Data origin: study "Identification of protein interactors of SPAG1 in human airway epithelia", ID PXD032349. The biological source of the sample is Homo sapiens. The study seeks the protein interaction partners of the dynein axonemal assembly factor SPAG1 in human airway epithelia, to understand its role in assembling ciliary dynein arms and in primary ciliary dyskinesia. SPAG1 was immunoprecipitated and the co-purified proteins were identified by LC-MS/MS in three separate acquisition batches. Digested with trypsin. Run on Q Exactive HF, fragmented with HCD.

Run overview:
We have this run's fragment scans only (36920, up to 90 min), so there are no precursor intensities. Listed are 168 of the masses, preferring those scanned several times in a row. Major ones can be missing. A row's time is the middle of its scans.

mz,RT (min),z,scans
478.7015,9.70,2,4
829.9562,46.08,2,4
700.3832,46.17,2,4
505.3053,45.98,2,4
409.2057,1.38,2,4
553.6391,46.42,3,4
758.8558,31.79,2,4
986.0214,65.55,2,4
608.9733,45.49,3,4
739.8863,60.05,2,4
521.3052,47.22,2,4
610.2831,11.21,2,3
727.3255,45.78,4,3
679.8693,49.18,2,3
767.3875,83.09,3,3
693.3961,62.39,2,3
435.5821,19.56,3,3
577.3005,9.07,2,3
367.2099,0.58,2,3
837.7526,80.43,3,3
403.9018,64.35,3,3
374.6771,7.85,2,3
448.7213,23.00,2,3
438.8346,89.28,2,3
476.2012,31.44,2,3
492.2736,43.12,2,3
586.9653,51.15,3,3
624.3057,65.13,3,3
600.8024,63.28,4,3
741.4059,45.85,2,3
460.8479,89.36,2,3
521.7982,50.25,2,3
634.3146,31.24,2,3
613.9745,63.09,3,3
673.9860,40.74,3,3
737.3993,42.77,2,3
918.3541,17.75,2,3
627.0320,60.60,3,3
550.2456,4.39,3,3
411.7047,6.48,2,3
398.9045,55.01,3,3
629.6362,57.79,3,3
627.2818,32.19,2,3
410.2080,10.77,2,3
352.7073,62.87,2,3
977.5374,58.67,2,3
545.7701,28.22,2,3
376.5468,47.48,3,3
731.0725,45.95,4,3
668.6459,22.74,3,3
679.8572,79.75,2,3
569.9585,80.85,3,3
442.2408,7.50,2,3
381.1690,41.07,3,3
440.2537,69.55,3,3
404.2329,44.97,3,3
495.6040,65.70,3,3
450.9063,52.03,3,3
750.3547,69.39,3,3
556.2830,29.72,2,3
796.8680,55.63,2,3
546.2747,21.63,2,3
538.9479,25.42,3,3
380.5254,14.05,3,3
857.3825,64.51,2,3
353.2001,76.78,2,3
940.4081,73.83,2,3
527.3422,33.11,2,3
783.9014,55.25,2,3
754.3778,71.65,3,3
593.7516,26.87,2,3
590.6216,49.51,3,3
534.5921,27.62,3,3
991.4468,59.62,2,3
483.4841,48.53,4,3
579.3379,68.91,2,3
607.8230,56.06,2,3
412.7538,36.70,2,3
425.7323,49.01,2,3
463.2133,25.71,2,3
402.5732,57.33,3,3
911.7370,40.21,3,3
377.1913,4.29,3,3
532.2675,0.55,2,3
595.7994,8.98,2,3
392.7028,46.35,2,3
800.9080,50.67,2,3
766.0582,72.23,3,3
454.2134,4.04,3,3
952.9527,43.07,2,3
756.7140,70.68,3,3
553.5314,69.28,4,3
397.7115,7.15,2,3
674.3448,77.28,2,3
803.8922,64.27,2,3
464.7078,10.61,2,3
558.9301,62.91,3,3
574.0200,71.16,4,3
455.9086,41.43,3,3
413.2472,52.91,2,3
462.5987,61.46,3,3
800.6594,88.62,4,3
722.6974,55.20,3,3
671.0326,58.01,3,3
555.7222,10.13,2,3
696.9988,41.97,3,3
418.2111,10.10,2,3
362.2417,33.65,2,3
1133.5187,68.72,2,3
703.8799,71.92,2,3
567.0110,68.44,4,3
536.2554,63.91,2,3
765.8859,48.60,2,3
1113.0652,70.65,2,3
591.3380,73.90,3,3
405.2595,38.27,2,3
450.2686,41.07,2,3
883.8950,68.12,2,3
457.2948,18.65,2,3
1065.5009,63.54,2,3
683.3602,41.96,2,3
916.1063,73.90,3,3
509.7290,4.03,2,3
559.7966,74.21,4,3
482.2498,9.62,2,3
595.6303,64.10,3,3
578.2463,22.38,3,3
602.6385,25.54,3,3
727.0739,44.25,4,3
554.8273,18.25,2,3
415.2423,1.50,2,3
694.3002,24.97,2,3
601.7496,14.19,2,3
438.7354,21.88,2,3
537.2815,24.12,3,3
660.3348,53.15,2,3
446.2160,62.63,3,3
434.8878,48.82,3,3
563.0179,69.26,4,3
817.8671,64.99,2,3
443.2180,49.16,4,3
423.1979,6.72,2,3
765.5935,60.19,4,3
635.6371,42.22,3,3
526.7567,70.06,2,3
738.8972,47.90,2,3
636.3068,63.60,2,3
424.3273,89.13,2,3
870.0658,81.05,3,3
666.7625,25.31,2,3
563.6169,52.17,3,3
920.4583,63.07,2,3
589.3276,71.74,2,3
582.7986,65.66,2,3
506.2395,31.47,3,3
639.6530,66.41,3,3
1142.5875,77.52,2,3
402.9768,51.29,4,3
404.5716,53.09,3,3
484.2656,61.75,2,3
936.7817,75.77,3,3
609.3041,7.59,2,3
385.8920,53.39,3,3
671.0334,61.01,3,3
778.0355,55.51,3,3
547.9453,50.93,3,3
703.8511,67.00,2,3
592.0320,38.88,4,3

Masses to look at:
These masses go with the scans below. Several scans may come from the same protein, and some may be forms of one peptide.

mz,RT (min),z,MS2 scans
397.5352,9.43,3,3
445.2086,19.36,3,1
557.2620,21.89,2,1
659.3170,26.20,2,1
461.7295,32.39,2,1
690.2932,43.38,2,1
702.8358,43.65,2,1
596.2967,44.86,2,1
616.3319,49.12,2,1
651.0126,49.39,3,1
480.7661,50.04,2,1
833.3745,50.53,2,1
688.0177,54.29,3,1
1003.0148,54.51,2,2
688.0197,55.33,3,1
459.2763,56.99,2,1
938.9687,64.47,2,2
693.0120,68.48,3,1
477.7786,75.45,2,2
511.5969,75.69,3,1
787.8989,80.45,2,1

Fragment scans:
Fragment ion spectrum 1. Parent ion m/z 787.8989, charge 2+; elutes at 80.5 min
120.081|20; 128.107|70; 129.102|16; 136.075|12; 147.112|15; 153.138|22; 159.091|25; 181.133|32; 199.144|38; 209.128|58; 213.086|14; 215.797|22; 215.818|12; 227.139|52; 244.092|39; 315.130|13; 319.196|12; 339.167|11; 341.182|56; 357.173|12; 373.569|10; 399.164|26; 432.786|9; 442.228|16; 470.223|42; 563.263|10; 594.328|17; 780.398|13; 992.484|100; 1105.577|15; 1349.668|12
Likeliest peptide: [+42.0106]-LANELPDWFQTAK (0.85)
Source protein: Tight junction protein 2 (TJP2, Q9UDY2)
Peaks accounted for: [(147.112, "y1"), (319.196, "y3"), (594.328, "y5"), (780.398, "y6"), (992.484, "y8"), (1105.577, "y9"), (227.139, "b2"), (341.182, "b3"), (470.223, "b4"), (129.102, "y1-18"), (209.128, "b2-18"), (128.107, "a1"), (199.144, "a2"), (442.228, "a4"), (213.086, "int PD"), (244.092, "int NE"), (315.130, "int ANE"), (399.164, "int PDW"), (563.263, "int WFQT"), (120.081, "immonium F"), (159.091, "immonium W")]

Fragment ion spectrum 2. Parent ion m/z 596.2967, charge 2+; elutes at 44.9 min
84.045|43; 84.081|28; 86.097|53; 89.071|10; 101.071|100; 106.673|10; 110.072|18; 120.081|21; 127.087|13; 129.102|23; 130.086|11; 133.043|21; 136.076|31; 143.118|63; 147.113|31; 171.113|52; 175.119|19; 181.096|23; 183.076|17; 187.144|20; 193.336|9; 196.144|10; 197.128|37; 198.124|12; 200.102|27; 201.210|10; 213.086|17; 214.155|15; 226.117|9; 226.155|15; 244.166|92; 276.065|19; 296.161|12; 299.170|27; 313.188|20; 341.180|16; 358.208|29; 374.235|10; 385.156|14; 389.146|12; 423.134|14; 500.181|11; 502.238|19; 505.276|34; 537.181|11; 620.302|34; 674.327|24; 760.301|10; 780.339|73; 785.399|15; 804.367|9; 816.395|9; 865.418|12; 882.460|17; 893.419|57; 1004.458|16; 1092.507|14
Likeliest peptide: VAQLC[+57.0215]DFNPK (0.99)
Source protein: Clathrin light chain B (CLTB, P09497)
Peaks accounted for: [(147.113, "y1"), (244.166, "y2"), (358.208, "y3"), (505.276, "y4"), (620.302, "y5"), (780.339, "y6"), (893.419, "y7"), (1092.507, "y9"), (171.113, "b2"), (299.170, "b3"), (129.102, "y1-18"), (130.086, "y1-17"), (226.155, "y2-18"), (341.180, "y3-17"), (1004.458, "y8-17"), (502.238, "y8-18^2+"), (143.118, "a2"), (200.102, "int AQ"), (276.065, "int C[+57.0215]D"), (313.188, "int AQL"), (389.146, "int LC[+57.0215]D"), (423.134, "int C[+57.0215]DF"), (84.045, "immonium Q-17"), (84.081, "immonium K-17"), (86.097, "immonium L/I"), (101.071, "immonium Q"), (120.081, "immonium F"), (133.043, "immonium C(cam)")]

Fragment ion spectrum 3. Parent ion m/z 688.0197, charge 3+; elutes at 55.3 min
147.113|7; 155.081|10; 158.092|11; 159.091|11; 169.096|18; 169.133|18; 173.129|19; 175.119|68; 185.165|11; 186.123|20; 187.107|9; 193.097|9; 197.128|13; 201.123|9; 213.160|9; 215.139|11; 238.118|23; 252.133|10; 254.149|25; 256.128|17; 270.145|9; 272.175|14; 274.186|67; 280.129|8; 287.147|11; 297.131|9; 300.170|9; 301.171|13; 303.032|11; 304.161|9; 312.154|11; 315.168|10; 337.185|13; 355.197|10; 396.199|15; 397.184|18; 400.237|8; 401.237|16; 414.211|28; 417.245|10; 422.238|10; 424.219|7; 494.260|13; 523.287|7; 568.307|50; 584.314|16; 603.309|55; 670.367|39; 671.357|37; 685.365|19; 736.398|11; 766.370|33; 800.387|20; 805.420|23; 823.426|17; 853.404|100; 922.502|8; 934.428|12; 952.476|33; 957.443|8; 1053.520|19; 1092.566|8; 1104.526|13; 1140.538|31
Likeliest peptide: [+57.0215]-KEPGVPASVSTVSYGELER (0.60); else K[+57.0215]EPGVPASVSTVSYGELER (0.25)
Same sequence; the site is what is uncertain.
Source protein: Isoform 2 of Myosin-14 (MYH14, Q7Z406-2)
Fragments explained for the leading candidate: [(175.119, "y1"), (304.161, "y2"), (417.245, "y3"), (603.309, "y5"), (766.370, "y6"), (853.404, "y7"), (952.476, "y8"), (1053.520, "y9"), (186.123, "b1"), (315.168, "b2"), (568.307, "b5"), (736.398, "b7"), (823.426, "b8"), (922.502, "b9"), (158.092, "y1-17"), (805.420, "b8-18"), (1092.566, "b11-18"), (155.081, "int PG"), (169.096, "int PA"), (169.133, "int VP-28"), (173.129, "int TV-28"), (187.107, "int SV"), (197.128, "int VP"), (201.123, "int TV"), (238.118, "int PAS-18"), (254.149, "int PGV"), (256.128, "int PAS"), (355.197, "int VPAS"), (422.238, "int PGVPA")]

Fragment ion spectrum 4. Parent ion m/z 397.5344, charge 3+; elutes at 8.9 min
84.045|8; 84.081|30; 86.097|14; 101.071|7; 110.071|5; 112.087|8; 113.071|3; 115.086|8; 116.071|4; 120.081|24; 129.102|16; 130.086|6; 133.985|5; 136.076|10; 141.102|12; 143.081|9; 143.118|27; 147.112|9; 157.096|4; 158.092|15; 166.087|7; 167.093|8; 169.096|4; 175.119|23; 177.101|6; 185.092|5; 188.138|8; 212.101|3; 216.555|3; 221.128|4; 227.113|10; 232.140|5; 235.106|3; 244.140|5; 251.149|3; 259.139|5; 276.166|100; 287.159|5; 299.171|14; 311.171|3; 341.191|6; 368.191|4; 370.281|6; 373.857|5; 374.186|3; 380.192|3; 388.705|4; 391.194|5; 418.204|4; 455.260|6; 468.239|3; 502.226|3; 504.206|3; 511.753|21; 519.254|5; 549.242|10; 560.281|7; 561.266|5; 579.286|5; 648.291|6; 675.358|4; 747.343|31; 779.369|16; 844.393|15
Likeliest peptide: APSRPYQDTR (0.99)
Source protein: Tight junction protein 2 (TJP2, Q9UDY2)
Peaks accounted for: [(175.119, "y1"), (276.166, "y2"), (391.194, "y3"), (519.254, "y4"), (779.369, "y6"), (468.239, "y7^2+"), (511.753, "y8^2+"), (560.281, "y9^2+"), (373.857, "y9^3+"), (169.096, "b2"), (158.092, "y1-17"), (259.139, "y2-17"), (502.226, "y4-17"), (141.102, "a2"), (341.191, "int PSR"), (504.206, "int PYQD"), (84.045, "immonium Q-17"), (101.071, "immonium Q"), (112.087, "immonium R-17"), (136.076, "immonium Y")]

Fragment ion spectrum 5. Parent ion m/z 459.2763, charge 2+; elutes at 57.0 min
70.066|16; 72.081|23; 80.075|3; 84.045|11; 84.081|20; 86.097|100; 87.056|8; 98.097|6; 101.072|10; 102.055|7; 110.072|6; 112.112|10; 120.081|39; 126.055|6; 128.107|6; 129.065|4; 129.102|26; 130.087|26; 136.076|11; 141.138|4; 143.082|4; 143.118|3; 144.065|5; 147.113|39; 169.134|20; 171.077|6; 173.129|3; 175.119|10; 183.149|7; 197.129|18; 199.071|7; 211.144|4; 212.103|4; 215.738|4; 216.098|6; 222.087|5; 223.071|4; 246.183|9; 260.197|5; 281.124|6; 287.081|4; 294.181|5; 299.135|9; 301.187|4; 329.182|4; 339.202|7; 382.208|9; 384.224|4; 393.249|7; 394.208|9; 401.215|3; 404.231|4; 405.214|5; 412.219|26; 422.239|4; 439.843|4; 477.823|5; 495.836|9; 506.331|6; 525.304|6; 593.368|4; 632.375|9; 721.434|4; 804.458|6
Likeliest peptide: [+26.0157]-LGSQIFVK (0.80)
Source protein: Tight junction protein 2 (TJP2, Q9UDY2), if the peptide is right
Peaks accounted for: [(147.113, "y1"), (246.183, "y2"), (393.249, "y3"), (506.331, "y4"), (721.434, "y6"), (197.129, "b2"), (412.219, "b4"), (525.304, "b5"), (129.102, "y1-18"), (130.087, "y1-17"), (394.208, "b4-18"), (112.112, "a1"), (169.134, "a2"), (384.224, "a4"), (216.098, "int SQ"), (329.182, "int SQI"), (72.081, "immonium V"), (84.045, "immonium Q-17"), (84.081, "immonium K-17"), (86.097, "immonium L/I"), (101.072, "immonium Q"), (120.081, "immonium F")]

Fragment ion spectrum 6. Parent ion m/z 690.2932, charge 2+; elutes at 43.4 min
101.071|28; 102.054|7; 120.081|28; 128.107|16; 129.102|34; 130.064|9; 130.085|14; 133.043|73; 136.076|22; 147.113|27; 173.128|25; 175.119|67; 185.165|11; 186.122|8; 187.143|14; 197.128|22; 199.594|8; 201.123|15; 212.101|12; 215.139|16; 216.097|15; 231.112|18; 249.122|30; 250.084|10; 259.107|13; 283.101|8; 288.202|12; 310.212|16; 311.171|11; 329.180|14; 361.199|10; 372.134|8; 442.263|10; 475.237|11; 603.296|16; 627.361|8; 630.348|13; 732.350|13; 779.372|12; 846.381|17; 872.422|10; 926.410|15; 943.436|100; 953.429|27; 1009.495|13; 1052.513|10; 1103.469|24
Likeliest peptide: EFC[+57.0215]PNEQNWR (0.99)
Source protein: DnaJ homolog subfamily A member 4 (DNAJA4, Q8WW22)
Peaks accounted for: [(175.119, "y1"), (361.199, "y2"), (475.237, "y3"), (603.296, "y4"), (732.350, "y5"), (846.381, "y6"), (943.436, "y7"), (1103.469, "y8"), (926.410, "y7-17"), (259.107, "b2-18"), (102.054, "a1"), (249.122, "a2"), (372.134, "int C[+57.0215]PN"), (101.071, "immonium Q"), (120.081, "immonium F"), (133.043, "immonium C(cam)")]

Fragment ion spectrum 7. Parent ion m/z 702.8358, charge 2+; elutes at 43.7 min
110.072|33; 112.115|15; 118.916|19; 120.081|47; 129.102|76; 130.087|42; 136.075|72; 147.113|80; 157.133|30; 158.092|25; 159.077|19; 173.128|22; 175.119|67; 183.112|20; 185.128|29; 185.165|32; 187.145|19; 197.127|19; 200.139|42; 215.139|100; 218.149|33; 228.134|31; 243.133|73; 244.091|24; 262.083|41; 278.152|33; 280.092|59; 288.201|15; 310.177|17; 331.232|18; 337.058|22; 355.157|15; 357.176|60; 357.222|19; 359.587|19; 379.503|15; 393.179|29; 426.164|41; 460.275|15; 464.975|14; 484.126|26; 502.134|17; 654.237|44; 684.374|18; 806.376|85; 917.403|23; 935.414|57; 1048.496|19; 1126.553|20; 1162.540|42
Likeliest peptide: IENLEGC[+57.0215]EELAK (0.99)
Source protein: Dynein axonemal assembly factor 11 (DNAAF11, Q86X45)
Peaks accounted for: [(147.113, "y1"), (218.149, "y2"), (331.232, "y3"), (460.275, "y4"), (806.376, "y7"), (935.414, "y8"), (1048.496, "y9"), (1162.540, "y10"), (243.133, "b2"), (357.176, "b3"), (129.102, "y1-18"), (130.087, "y1-17"), (200.139, "y2-18"), (917.403, "y8-18"), (215.139, "a2")]

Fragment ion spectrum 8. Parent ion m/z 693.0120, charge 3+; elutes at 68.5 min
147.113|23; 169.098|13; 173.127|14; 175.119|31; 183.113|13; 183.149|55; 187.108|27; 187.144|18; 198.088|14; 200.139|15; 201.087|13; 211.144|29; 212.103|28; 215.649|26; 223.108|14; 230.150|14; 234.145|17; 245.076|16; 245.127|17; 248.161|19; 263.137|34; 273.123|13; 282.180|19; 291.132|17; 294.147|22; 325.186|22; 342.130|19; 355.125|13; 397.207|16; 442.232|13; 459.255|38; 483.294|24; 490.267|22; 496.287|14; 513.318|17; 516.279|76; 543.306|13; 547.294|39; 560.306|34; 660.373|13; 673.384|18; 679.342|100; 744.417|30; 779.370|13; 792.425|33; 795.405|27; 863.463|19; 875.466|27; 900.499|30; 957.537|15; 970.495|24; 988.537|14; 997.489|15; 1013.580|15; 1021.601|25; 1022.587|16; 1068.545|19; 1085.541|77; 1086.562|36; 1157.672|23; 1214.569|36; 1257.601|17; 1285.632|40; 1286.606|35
Likeliest peptide: [+42.0106]-TFLRPSPEDEAIYGPNTK (0.85)
Source protein: Tight junction protein 2 (TJP2, Q9UDY2)
Peaks accounted for: [(147.113, "y1"), (248.161, "y2"), (459.255, "y4"), (516.279, "y5"), (679.342, "y6"), (792.425, "y7"), (863.463, "y8"), (291.132, "b2"), (970.495, "b8"), (1085.541, "b9"), (1214.569, "b10"), (230.150, "y2-18"), (442.232, "y4-17"), (273.123, "b2-18"), (263.137, "a2"), (342.130, "int PED")]

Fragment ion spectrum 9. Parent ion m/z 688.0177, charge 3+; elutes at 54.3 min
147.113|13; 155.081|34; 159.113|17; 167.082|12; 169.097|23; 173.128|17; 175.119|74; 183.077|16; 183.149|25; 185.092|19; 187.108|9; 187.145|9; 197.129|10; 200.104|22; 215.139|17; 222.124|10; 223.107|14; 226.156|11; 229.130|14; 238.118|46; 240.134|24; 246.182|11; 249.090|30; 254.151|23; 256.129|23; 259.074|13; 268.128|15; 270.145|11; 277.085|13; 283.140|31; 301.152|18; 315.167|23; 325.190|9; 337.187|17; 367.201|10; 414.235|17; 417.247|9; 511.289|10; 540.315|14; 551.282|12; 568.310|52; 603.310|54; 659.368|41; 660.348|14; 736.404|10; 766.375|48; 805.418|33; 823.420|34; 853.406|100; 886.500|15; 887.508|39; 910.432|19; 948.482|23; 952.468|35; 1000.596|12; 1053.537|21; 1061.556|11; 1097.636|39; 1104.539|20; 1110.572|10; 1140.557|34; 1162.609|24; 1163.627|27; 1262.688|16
Likeliest peptide: [+57.0215]-KEPGVPASVSTVSYGELER (0.50); else K[+57.0215]EPGVPASVSTVSYGELER (0.15); else KE[+57.0215]PGVPASVSTVSYGELER (0.05)
Same sequence; the site is what is uncertain.
Source protein: Isoform 2 of Myosin-14 (MYH14, Q7Z406-2), if the peptide is right
Fragments explained for the leading candidate: [(175.119, "y1"), (417.247, "y3"), (603.310, "y5"), (766.375, "y6"), (853.406, "y7"), (952.468, "y8"), (1140.557, "y10"), (315.167, "b2"), (568.310, "b5"), (736.404, "b7"), (1110.572, "b11"), (551.282, "b5-17"), (805.418, "b8-18"), (540.315, "a5"), (238.118, "int PAS-18"), (254.151, "int PGV"), (256.129, "int PAS"), (325.190, "int GVPA")]

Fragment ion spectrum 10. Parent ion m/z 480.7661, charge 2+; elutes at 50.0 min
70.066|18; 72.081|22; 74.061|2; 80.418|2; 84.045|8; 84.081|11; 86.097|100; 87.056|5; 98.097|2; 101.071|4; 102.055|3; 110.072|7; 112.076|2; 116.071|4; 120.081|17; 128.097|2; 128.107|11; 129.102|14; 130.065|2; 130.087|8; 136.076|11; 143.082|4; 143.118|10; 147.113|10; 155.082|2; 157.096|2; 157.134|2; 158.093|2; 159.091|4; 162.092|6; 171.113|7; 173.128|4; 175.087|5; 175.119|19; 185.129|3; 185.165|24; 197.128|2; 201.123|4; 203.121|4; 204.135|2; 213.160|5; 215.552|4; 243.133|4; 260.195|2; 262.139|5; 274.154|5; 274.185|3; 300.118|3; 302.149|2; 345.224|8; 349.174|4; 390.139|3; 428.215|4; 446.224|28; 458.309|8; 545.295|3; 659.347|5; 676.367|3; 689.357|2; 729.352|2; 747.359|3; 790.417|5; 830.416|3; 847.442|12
Likeliest peptide: LGNW[+31.9898]LAVR (0.90)
Source protein: Tight junction protein 2 (TJP2, Q9UDY2)
Peaks accounted for: [(175.119, "y1"), (274.185, "y2"), (345.224, "y3"), (458.309, "y4"), (676.367, "y5"), (790.417, "y6"), (847.442, "y7"), (171.113, "b2"), (158.093, "y1-17"), (659.347, "y5-17"), (830.416, "y7-17"), (143.118, "a2"), (157.134, "int LA-28"), (185.129, "int LA"), (390.139, "int GNW[+31.9898]"), (72.081, "immonium V"), (86.097, "immonium L/I"), (87.056, "immonium N"), (159.091, "immonium W")]

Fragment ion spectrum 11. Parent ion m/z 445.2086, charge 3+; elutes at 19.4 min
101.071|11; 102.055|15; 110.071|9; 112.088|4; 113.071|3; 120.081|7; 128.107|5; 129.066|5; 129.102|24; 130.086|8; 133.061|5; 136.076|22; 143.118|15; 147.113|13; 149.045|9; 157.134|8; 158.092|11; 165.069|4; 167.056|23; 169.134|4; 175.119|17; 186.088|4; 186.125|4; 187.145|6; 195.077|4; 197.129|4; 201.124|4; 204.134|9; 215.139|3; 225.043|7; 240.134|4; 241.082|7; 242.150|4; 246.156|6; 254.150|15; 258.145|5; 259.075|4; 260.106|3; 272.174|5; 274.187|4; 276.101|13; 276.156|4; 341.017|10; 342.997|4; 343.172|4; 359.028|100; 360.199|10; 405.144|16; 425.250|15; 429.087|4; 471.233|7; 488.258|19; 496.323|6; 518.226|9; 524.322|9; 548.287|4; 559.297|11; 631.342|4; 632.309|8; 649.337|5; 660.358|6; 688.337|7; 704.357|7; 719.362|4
Likeliest peptide: M[+15.9949]QELQEAQNAR (0.99)
Source protein: Tight junction protein 2 (TJP2, Q9UDY2)
Peaks accounted for: [(175.119, "y1"), (246.156, "y2"), (360.199, "y3"), (488.258, "y4"), (559.297, "y5"), (688.337, "y6"), (276.101, "b2"), (405.144, "b3"), (518.226, "b4"), (158.092, "y1-17"), (343.172, "y3-17"), (471.233, "y4-17"), (259.075, "b2-17"), (101.071, "immonium Q"), (102.055, "immonium E"), (112.088, "immonium R-17")]

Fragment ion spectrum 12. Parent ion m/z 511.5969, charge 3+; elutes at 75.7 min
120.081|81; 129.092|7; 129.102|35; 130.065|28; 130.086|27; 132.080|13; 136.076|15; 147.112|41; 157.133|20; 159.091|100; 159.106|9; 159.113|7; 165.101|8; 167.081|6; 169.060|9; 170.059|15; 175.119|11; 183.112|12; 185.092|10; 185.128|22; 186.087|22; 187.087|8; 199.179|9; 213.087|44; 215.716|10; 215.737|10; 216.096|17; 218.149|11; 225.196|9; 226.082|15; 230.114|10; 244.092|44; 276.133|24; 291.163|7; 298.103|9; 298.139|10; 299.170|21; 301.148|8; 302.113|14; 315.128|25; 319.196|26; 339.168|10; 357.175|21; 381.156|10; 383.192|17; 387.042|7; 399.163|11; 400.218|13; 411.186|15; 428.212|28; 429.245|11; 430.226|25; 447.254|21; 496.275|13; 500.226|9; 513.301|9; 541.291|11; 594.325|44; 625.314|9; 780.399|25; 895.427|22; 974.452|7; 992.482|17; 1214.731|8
Compared with scan 1, this peptide measures about 42.01 Da lighter. Shared peaks include scan 1's y1, y3, y5, y6 and y8. Moved by the same mass: scan 1's b2 to 185.128, b3 to 299.170, b4 to 428.212.
Likeliest peptide: LANELPDWFQTAK (0.99)
Source protein: Tight junction protein 2 (TJP2, Q9UDY2)
Peaks accounted for: [(147.112, "y1"), (218.149, "y2"), (319.196, "y3"), (447.254, "y4"), (594.325, "y5"), (780.399, "y6"), (895.427, "y7"), (992.482, "y8"), (185.128, "b2"), (299.170, "b3"), (428.212, "b4"), (541.291, "b5"), (129.102, "y1-18"), (130.086, "y1-17"), (429.245, "y4-18"), (430.226, "y4-17"), (411.186, "b4-17"), (157.133, "a2"), (400.218, "a4"), (513.301, "a5"), (185.092, "int PD-28"), (186.087, "int AN"), (213.087, "int PD"), (216.096, "int NE-28"), (226.082, "int NE-18"), (230.114, "int QT"), (244.092, "int NE"), (276.133, "int FQ"), (301.148, "int QTA"), (302.113, "int DW"), (315.128, "int ANE"), (339.168, "int NEL-18"), (357.175, "int NEL"), (399.163, "int PDW"), (120.081, "immonium F"), (159.091, "immonium W")]

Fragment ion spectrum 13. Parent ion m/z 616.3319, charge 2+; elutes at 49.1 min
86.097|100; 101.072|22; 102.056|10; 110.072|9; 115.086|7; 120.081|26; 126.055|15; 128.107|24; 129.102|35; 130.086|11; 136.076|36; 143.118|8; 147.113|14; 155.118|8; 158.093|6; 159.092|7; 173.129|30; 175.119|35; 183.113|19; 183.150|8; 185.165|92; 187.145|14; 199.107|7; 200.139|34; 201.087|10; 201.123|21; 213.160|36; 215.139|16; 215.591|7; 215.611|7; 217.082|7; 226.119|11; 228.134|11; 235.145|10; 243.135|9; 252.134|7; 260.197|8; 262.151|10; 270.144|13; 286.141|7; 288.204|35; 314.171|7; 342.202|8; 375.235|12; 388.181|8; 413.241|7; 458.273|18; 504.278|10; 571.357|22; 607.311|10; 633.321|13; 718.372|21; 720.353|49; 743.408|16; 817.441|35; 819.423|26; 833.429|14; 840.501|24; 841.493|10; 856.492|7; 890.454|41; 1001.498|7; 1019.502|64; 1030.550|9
Likeliest peptide: VIEAVSEELSR (0.99)
Source protein: Exocyst complex component 2 (EXOC2, Q96KP1)
Peaks accounted for: [(175.119, "y1"), (262.151, "y2"), (375.235, "y3"), (504.278, "y4"), (633.321, "y5"), (720.353, "y6"), (819.423, "y7"), (890.454, "y8"), (1019.502, "y9"), (213.160, "b2"), (342.202, "b3"), (413.241, "b4"), (158.093, "y1-17"), (1001.498, "y9-18"), (185.165, "a2"), (173.129, "int LS-28"), (183.113, "int LS-18"), (201.087, "int EA"), (201.123, "int LS"), (215.139, "int IE-28"), (217.082, "int SE"), (243.135, "int IE"), (314.171, "int IEA"), (86.097, "immonium L/I"), (102.056, "immonium E")]

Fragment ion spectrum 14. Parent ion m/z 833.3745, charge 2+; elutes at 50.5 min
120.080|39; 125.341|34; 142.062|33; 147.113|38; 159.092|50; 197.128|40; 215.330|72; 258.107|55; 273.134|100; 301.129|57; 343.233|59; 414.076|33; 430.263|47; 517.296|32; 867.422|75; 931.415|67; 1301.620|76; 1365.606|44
Likeliest peptide: NWTEDM[+15.9949]EGGISSPVK (0.90)
Source protein: Nuclear factor 1 C-type (NFIC, P08651)
Peaks accounted for: [(147.113, "y1"), (343.233, "y3"), (430.263, "y4"), (517.296, "y5"), (1365.606, "y13"), (301.129, "b2"), (1301.620, "y13-64"), (273.134, "a2"), (197.128, "int PV"), (159.092, "immonium W")]

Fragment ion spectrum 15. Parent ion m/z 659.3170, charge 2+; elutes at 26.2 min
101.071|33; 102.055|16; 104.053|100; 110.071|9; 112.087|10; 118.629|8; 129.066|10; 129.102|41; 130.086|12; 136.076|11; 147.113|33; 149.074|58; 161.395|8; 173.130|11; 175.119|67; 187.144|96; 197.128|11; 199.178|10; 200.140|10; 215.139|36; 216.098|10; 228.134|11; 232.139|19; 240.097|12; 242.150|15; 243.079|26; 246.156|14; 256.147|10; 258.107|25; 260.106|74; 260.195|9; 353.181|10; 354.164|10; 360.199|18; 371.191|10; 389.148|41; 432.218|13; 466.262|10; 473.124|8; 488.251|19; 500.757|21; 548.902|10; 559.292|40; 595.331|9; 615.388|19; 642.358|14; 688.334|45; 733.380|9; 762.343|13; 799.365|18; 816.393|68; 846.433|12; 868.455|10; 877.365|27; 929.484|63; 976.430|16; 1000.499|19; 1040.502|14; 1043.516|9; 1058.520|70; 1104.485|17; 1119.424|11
Relative to scan 11, the neutral mass is about 15.98 Da lighter. Recurring here: scan 11's y1, y2, y3, y4, y5 and y6.
Likeliest peptide: MQELQEAQNAR (0.99)
Source protein: Tight junction protein 2 (TJP2, Q9UDY2)
Peaks accounted for: [(175.119, "y1"), (246.156, "y2"), (360.199, "y3"), (488.251, "y4"), (559.292, "y5"), (688.334, "y6"), (816.393, "y7"), (929.484, "y8"), (1058.520, "y9"), (260.106, "b2"), (389.148, "b3"), (799.365, "y7-17"), (1040.502, "y9-18"), (243.079, "b2-17"), (240.097, "int QE-18"), (242.150, "int LQ"), (258.107, "int QE"), (353.181, "int QEL-18"), (371.191, "int QEL"), (101.071, "immonium Q"), (102.055, "immonium E"), (104.053, "immonium M"), (112.087, "immonium R-17")]

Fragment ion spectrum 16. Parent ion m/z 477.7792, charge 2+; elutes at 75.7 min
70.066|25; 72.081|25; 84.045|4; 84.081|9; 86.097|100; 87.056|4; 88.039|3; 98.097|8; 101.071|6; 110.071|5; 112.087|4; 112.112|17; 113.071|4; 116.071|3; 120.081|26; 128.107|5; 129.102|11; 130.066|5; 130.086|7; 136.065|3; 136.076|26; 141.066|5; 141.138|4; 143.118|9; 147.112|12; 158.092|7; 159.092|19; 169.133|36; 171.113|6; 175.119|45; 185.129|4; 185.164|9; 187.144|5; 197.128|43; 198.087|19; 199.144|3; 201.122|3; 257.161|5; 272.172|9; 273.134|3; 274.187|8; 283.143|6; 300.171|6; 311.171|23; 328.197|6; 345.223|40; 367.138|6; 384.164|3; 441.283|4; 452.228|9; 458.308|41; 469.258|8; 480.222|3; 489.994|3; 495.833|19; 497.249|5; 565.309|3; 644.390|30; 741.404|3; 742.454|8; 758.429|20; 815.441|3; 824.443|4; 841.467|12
Likeliest peptide: no confident match

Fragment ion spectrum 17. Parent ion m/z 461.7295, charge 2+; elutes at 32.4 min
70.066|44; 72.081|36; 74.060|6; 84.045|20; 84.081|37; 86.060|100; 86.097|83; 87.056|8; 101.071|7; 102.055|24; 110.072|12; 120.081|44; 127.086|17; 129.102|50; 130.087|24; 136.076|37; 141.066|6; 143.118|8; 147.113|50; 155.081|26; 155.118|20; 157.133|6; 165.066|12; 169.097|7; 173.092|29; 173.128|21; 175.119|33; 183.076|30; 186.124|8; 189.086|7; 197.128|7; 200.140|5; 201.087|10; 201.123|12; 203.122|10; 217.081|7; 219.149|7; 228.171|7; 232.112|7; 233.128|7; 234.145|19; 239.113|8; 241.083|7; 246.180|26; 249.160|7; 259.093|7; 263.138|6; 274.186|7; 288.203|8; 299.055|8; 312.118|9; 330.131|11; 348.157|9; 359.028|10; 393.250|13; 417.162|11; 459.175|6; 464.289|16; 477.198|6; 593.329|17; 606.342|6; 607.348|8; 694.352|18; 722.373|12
Likeliest peptide: [+42.0106]-ASEEAFVK (0.90)
Source protein: Clathrin light chain B (CLTB, P09497)
Peaks accounted for: [(147.113, "y1"), (246.180, "y2"), (393.250, "y3"), (464.289, "y4"), (593.329, "y5"), (722.373, "y6"), (201.087, "b2"), (330.131, "b3"), (459.175, "b4"), (129.102, "y1-18"), (130.087, "y1-17"), (228.171, "y2-18"), (183.076, "b2-18"), (312.118, "b3-18"), (86.060, "a1"), (173.092, "a2"), (348.157, "int EAF"), (417.162, "int SEEA"), (477.198, "int EEAF"), (72.081, "immonium V"), (84.045, "immonium E-18"), (84.081, "immonium K-17"), (102.055, "immonium E"), (120.081, "immonium F")]

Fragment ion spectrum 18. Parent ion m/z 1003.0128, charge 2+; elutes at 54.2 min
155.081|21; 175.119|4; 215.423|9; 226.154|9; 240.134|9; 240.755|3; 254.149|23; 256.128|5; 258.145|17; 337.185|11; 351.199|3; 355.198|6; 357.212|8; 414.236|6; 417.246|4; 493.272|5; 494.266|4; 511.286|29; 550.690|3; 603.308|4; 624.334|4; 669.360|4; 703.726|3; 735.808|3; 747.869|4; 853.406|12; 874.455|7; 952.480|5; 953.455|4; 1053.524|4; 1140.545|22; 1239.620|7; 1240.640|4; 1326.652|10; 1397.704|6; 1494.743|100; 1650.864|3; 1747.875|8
Likeliest peptide: KEPGVPASVSTVSYGELER (0.99)
Source protein: Isoform 2 of Myosin-14 (MYH14, Q7Z406-2)
Peaks accounted for: [(175.119, "y1"), (417.246, "y3"), (603.308, "y5"), (853.406, "y7"), (952.480, "y8"), (1053.524, "y9"), (1140.545, "y10"), (1239.620, "y11"), (1326.652, "y12"), (1397.704, "y13"), (1494.743, "y14"), (747.869, "y14^2+"), (1747.875, "y17"), (874.455, "y17^2+"), (258.145, "b2"), (355.198, "b3"), (511.286, "b5"), (240.134, "b2-18"), (337.185, "b3-18"), (493.272, "b5-18"), (494.266, "b5-17"), (155.081, "int PG"), (254.149, "int PGV"), (256.128, "int PAS")]

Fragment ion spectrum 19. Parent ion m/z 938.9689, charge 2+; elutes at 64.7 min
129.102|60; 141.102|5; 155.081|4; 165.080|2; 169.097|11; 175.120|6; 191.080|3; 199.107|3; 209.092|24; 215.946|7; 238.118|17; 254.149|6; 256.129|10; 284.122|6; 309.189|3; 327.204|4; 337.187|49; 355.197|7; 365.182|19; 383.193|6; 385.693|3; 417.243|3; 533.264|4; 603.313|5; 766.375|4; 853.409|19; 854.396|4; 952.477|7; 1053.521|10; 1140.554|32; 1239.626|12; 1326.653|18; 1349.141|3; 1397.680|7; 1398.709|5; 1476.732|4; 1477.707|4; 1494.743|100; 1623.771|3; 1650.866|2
Relative to scan 18, the neutral mass is about 128.09 Da lighter. Shared peaks include that scan's y7, y8, y9, y10, y11, y12, y13 and y14. Moved by the same mass: scan 18's b5 to 383.193 (b4 here).
Likeliest peptide: EPGVPASVSTVSYGELER (0.99)
Source protein: Isoform 2 of Myosin-14 (MYH14, Q7Z406-2)
Peaks accounted for: [(175.120, "y1"), (417.243, "y3"), (603.313, "y5"), (766.375, "y6"), (853.409, "y7"), (952.477, "y8"), (1053.521, "y9"), (1140.554, "y10"), (1239.626, "y11"), (1326.653, "y12"), (1397.680, "y13"), (1494.743, "y14"), (284.122, "b3"), (383.193, "b4"), (1476.732, "y14-18"), (1477.707, "y14-17"), (209.092, "b2-18"), (365.182, "b4-18"), (533.264, "b6-18"), (199.107, "a2"), (256.129, "a3"), (355.197, "a4"), (141.102, "int PA-28"), (155.081, "int PG"), (169.097, "int PA"), (254.149, "int PGV")]

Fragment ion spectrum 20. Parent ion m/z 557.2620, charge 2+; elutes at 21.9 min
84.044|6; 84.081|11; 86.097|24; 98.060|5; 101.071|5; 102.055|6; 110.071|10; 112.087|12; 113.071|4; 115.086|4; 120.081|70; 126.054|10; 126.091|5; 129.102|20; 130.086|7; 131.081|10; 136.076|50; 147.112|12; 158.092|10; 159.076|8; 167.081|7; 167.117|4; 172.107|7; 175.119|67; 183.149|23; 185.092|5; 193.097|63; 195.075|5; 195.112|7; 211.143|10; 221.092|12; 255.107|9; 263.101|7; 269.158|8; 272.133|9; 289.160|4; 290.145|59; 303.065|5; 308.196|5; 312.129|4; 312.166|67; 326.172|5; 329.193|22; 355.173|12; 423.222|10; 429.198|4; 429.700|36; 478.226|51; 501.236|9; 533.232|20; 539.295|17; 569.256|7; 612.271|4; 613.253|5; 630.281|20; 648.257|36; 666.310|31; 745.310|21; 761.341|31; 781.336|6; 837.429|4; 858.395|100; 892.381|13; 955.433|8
Likeliest peptide: ASPPLDQDDR (0.99)
Source protein: Tight junction protein 2 (TJP2, Q9UDY2)
Peaks accounted for: [(175.119, "y1"), (290.145, "y2"), (533.232, "y4"), (648.257, "y5"), (761.341, "y6"), (858.395, "y7"), (429.700, "y7^2+"), (478.226, "y8^2+"), (159.076, "b2"), (158.092, "y1-17"), (272.133, "y2-18"), (131.081, "a2"), (167.081, "int SP-18"), (167.117, "int PP-28"), (183.149, "int PL-28"), (185.092, "int SP"), (195.112, "int PP"), (211.143, "int PL"), (308.196, "int PPL"), (326.172, "int PLD"), (423.222, "int PPLD"), (569.256, "int PLDQD"), (666.310, "int PPLDQD"), (84.044, "immonium Q-17"), (86.097, "immonium L/I"), (101.071, "immonium Q"), (112.087, "immonium R-17")]

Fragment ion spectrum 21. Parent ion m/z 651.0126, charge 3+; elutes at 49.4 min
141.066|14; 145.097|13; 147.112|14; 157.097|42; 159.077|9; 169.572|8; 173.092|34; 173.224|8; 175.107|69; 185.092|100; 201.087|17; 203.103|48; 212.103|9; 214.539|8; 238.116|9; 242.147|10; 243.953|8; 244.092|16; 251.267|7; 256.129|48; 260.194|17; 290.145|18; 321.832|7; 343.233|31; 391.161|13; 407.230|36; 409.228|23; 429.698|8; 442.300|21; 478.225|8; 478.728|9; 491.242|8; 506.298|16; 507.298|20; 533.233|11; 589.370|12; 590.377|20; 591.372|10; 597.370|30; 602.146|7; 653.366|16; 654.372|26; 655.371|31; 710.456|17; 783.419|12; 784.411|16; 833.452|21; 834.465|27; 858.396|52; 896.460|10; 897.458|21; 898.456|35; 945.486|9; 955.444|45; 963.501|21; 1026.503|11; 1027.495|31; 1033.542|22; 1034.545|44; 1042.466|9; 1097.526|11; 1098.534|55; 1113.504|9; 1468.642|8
Compared with scan 20, this peptide measures about 837.51 Da heavier. Recurring here: scan 20's y2, y4, y7, y7^2+ and y8^2+.
Likeliest peptide: KVQVAALQASPPLDQDDR (0.90)
Source protein: Tight junction protein 2 (TJP2, Q9UDY2)
Peaks accounted for: [(290.145, "y2"), (533.233, "y4"), (858.396, "y7"), (429.698, "y7^2+"), (955.444, "y8"), (478.225, "y8^2+"), (1042.466, "y9"), (1113.504, "y10"), (597.370, "b6"), (710.456, "b7"), (478.728, "y8^2+ 13C")]

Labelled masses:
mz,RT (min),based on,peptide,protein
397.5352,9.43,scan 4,APSRPYQDTR,TJP2
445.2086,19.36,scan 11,M[+15.9949]QELQEAQNAR,TJP2
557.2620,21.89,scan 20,ASPPLDQDDR,TJP2
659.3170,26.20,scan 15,MQELQEAQNAR,TJP2
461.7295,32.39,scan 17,[+42.0106]-ASEEAFVK,CLTB
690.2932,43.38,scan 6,EFC[+57.0215]PNEQNWR,DNAJA4
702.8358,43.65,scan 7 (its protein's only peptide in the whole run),IENLEGC[+57.0215]EELAK,DNAAF11 (rests on one peptide)
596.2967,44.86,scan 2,VAQLC[+57.0215]DFNPK,CLTB
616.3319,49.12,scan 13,VIEAVSEELSR,EXOC2
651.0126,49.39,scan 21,KVQVAALQASPPLDQDDR,TJP2
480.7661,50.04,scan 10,LGNW[+31.9898]LAVR,TJP2
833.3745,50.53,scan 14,NWTEDM[+15.9949]EGGISSPVK,NFIC
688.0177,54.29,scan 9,[+57.0215]-KEPGVPASVSTVSYGELER (uncertain),"MYH14, if the peptide is right"
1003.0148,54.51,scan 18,KEPGVPASVSTVSYGELER,MYH14
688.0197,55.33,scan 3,[+57.0215]-KEPGVPASVSTVSYGELER (site uncertain),MYH14
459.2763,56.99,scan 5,[+26.0157]-LGSQIFVK (uncertain),"TJP2, if the peptide is right"
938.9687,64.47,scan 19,EPGVPASVSTVSYGELER,MYH14
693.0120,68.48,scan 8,[+42.0106]-TFLRPSPEDEAIYGPNTK,TJP2
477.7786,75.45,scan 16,no label,-
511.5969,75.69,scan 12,LANELPDWFQTAK,TJP2
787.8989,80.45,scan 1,[+42.0106]-LANELPDWFQTAK,TJP2

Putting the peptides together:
- Scans 1, 4, 8, 10, 11, 12, 15, 20 and 21: 7 peptides of Tight junction protein 2 (TJP2, Q9UDY2). These scans cover residues 121-138, 494-511, 642-649, 747-759, 1097-1107 and 1145-1154 of its 1190 residues. Scan 5 may belong here too.
- Scans 2 and 17: 2 peptides of Clathrin light chain B (CLTB, P09497). These scans cover residues 174-181 and 195-204 of its 229 residues.
- Scans 3, 18 and 19: 2 peptides of Isoform 2 of Myosin-14 (MYH14, Q7Z406-2). These scans cover residues 226-244 of its 2036 residues. Scan 9 may belong here too.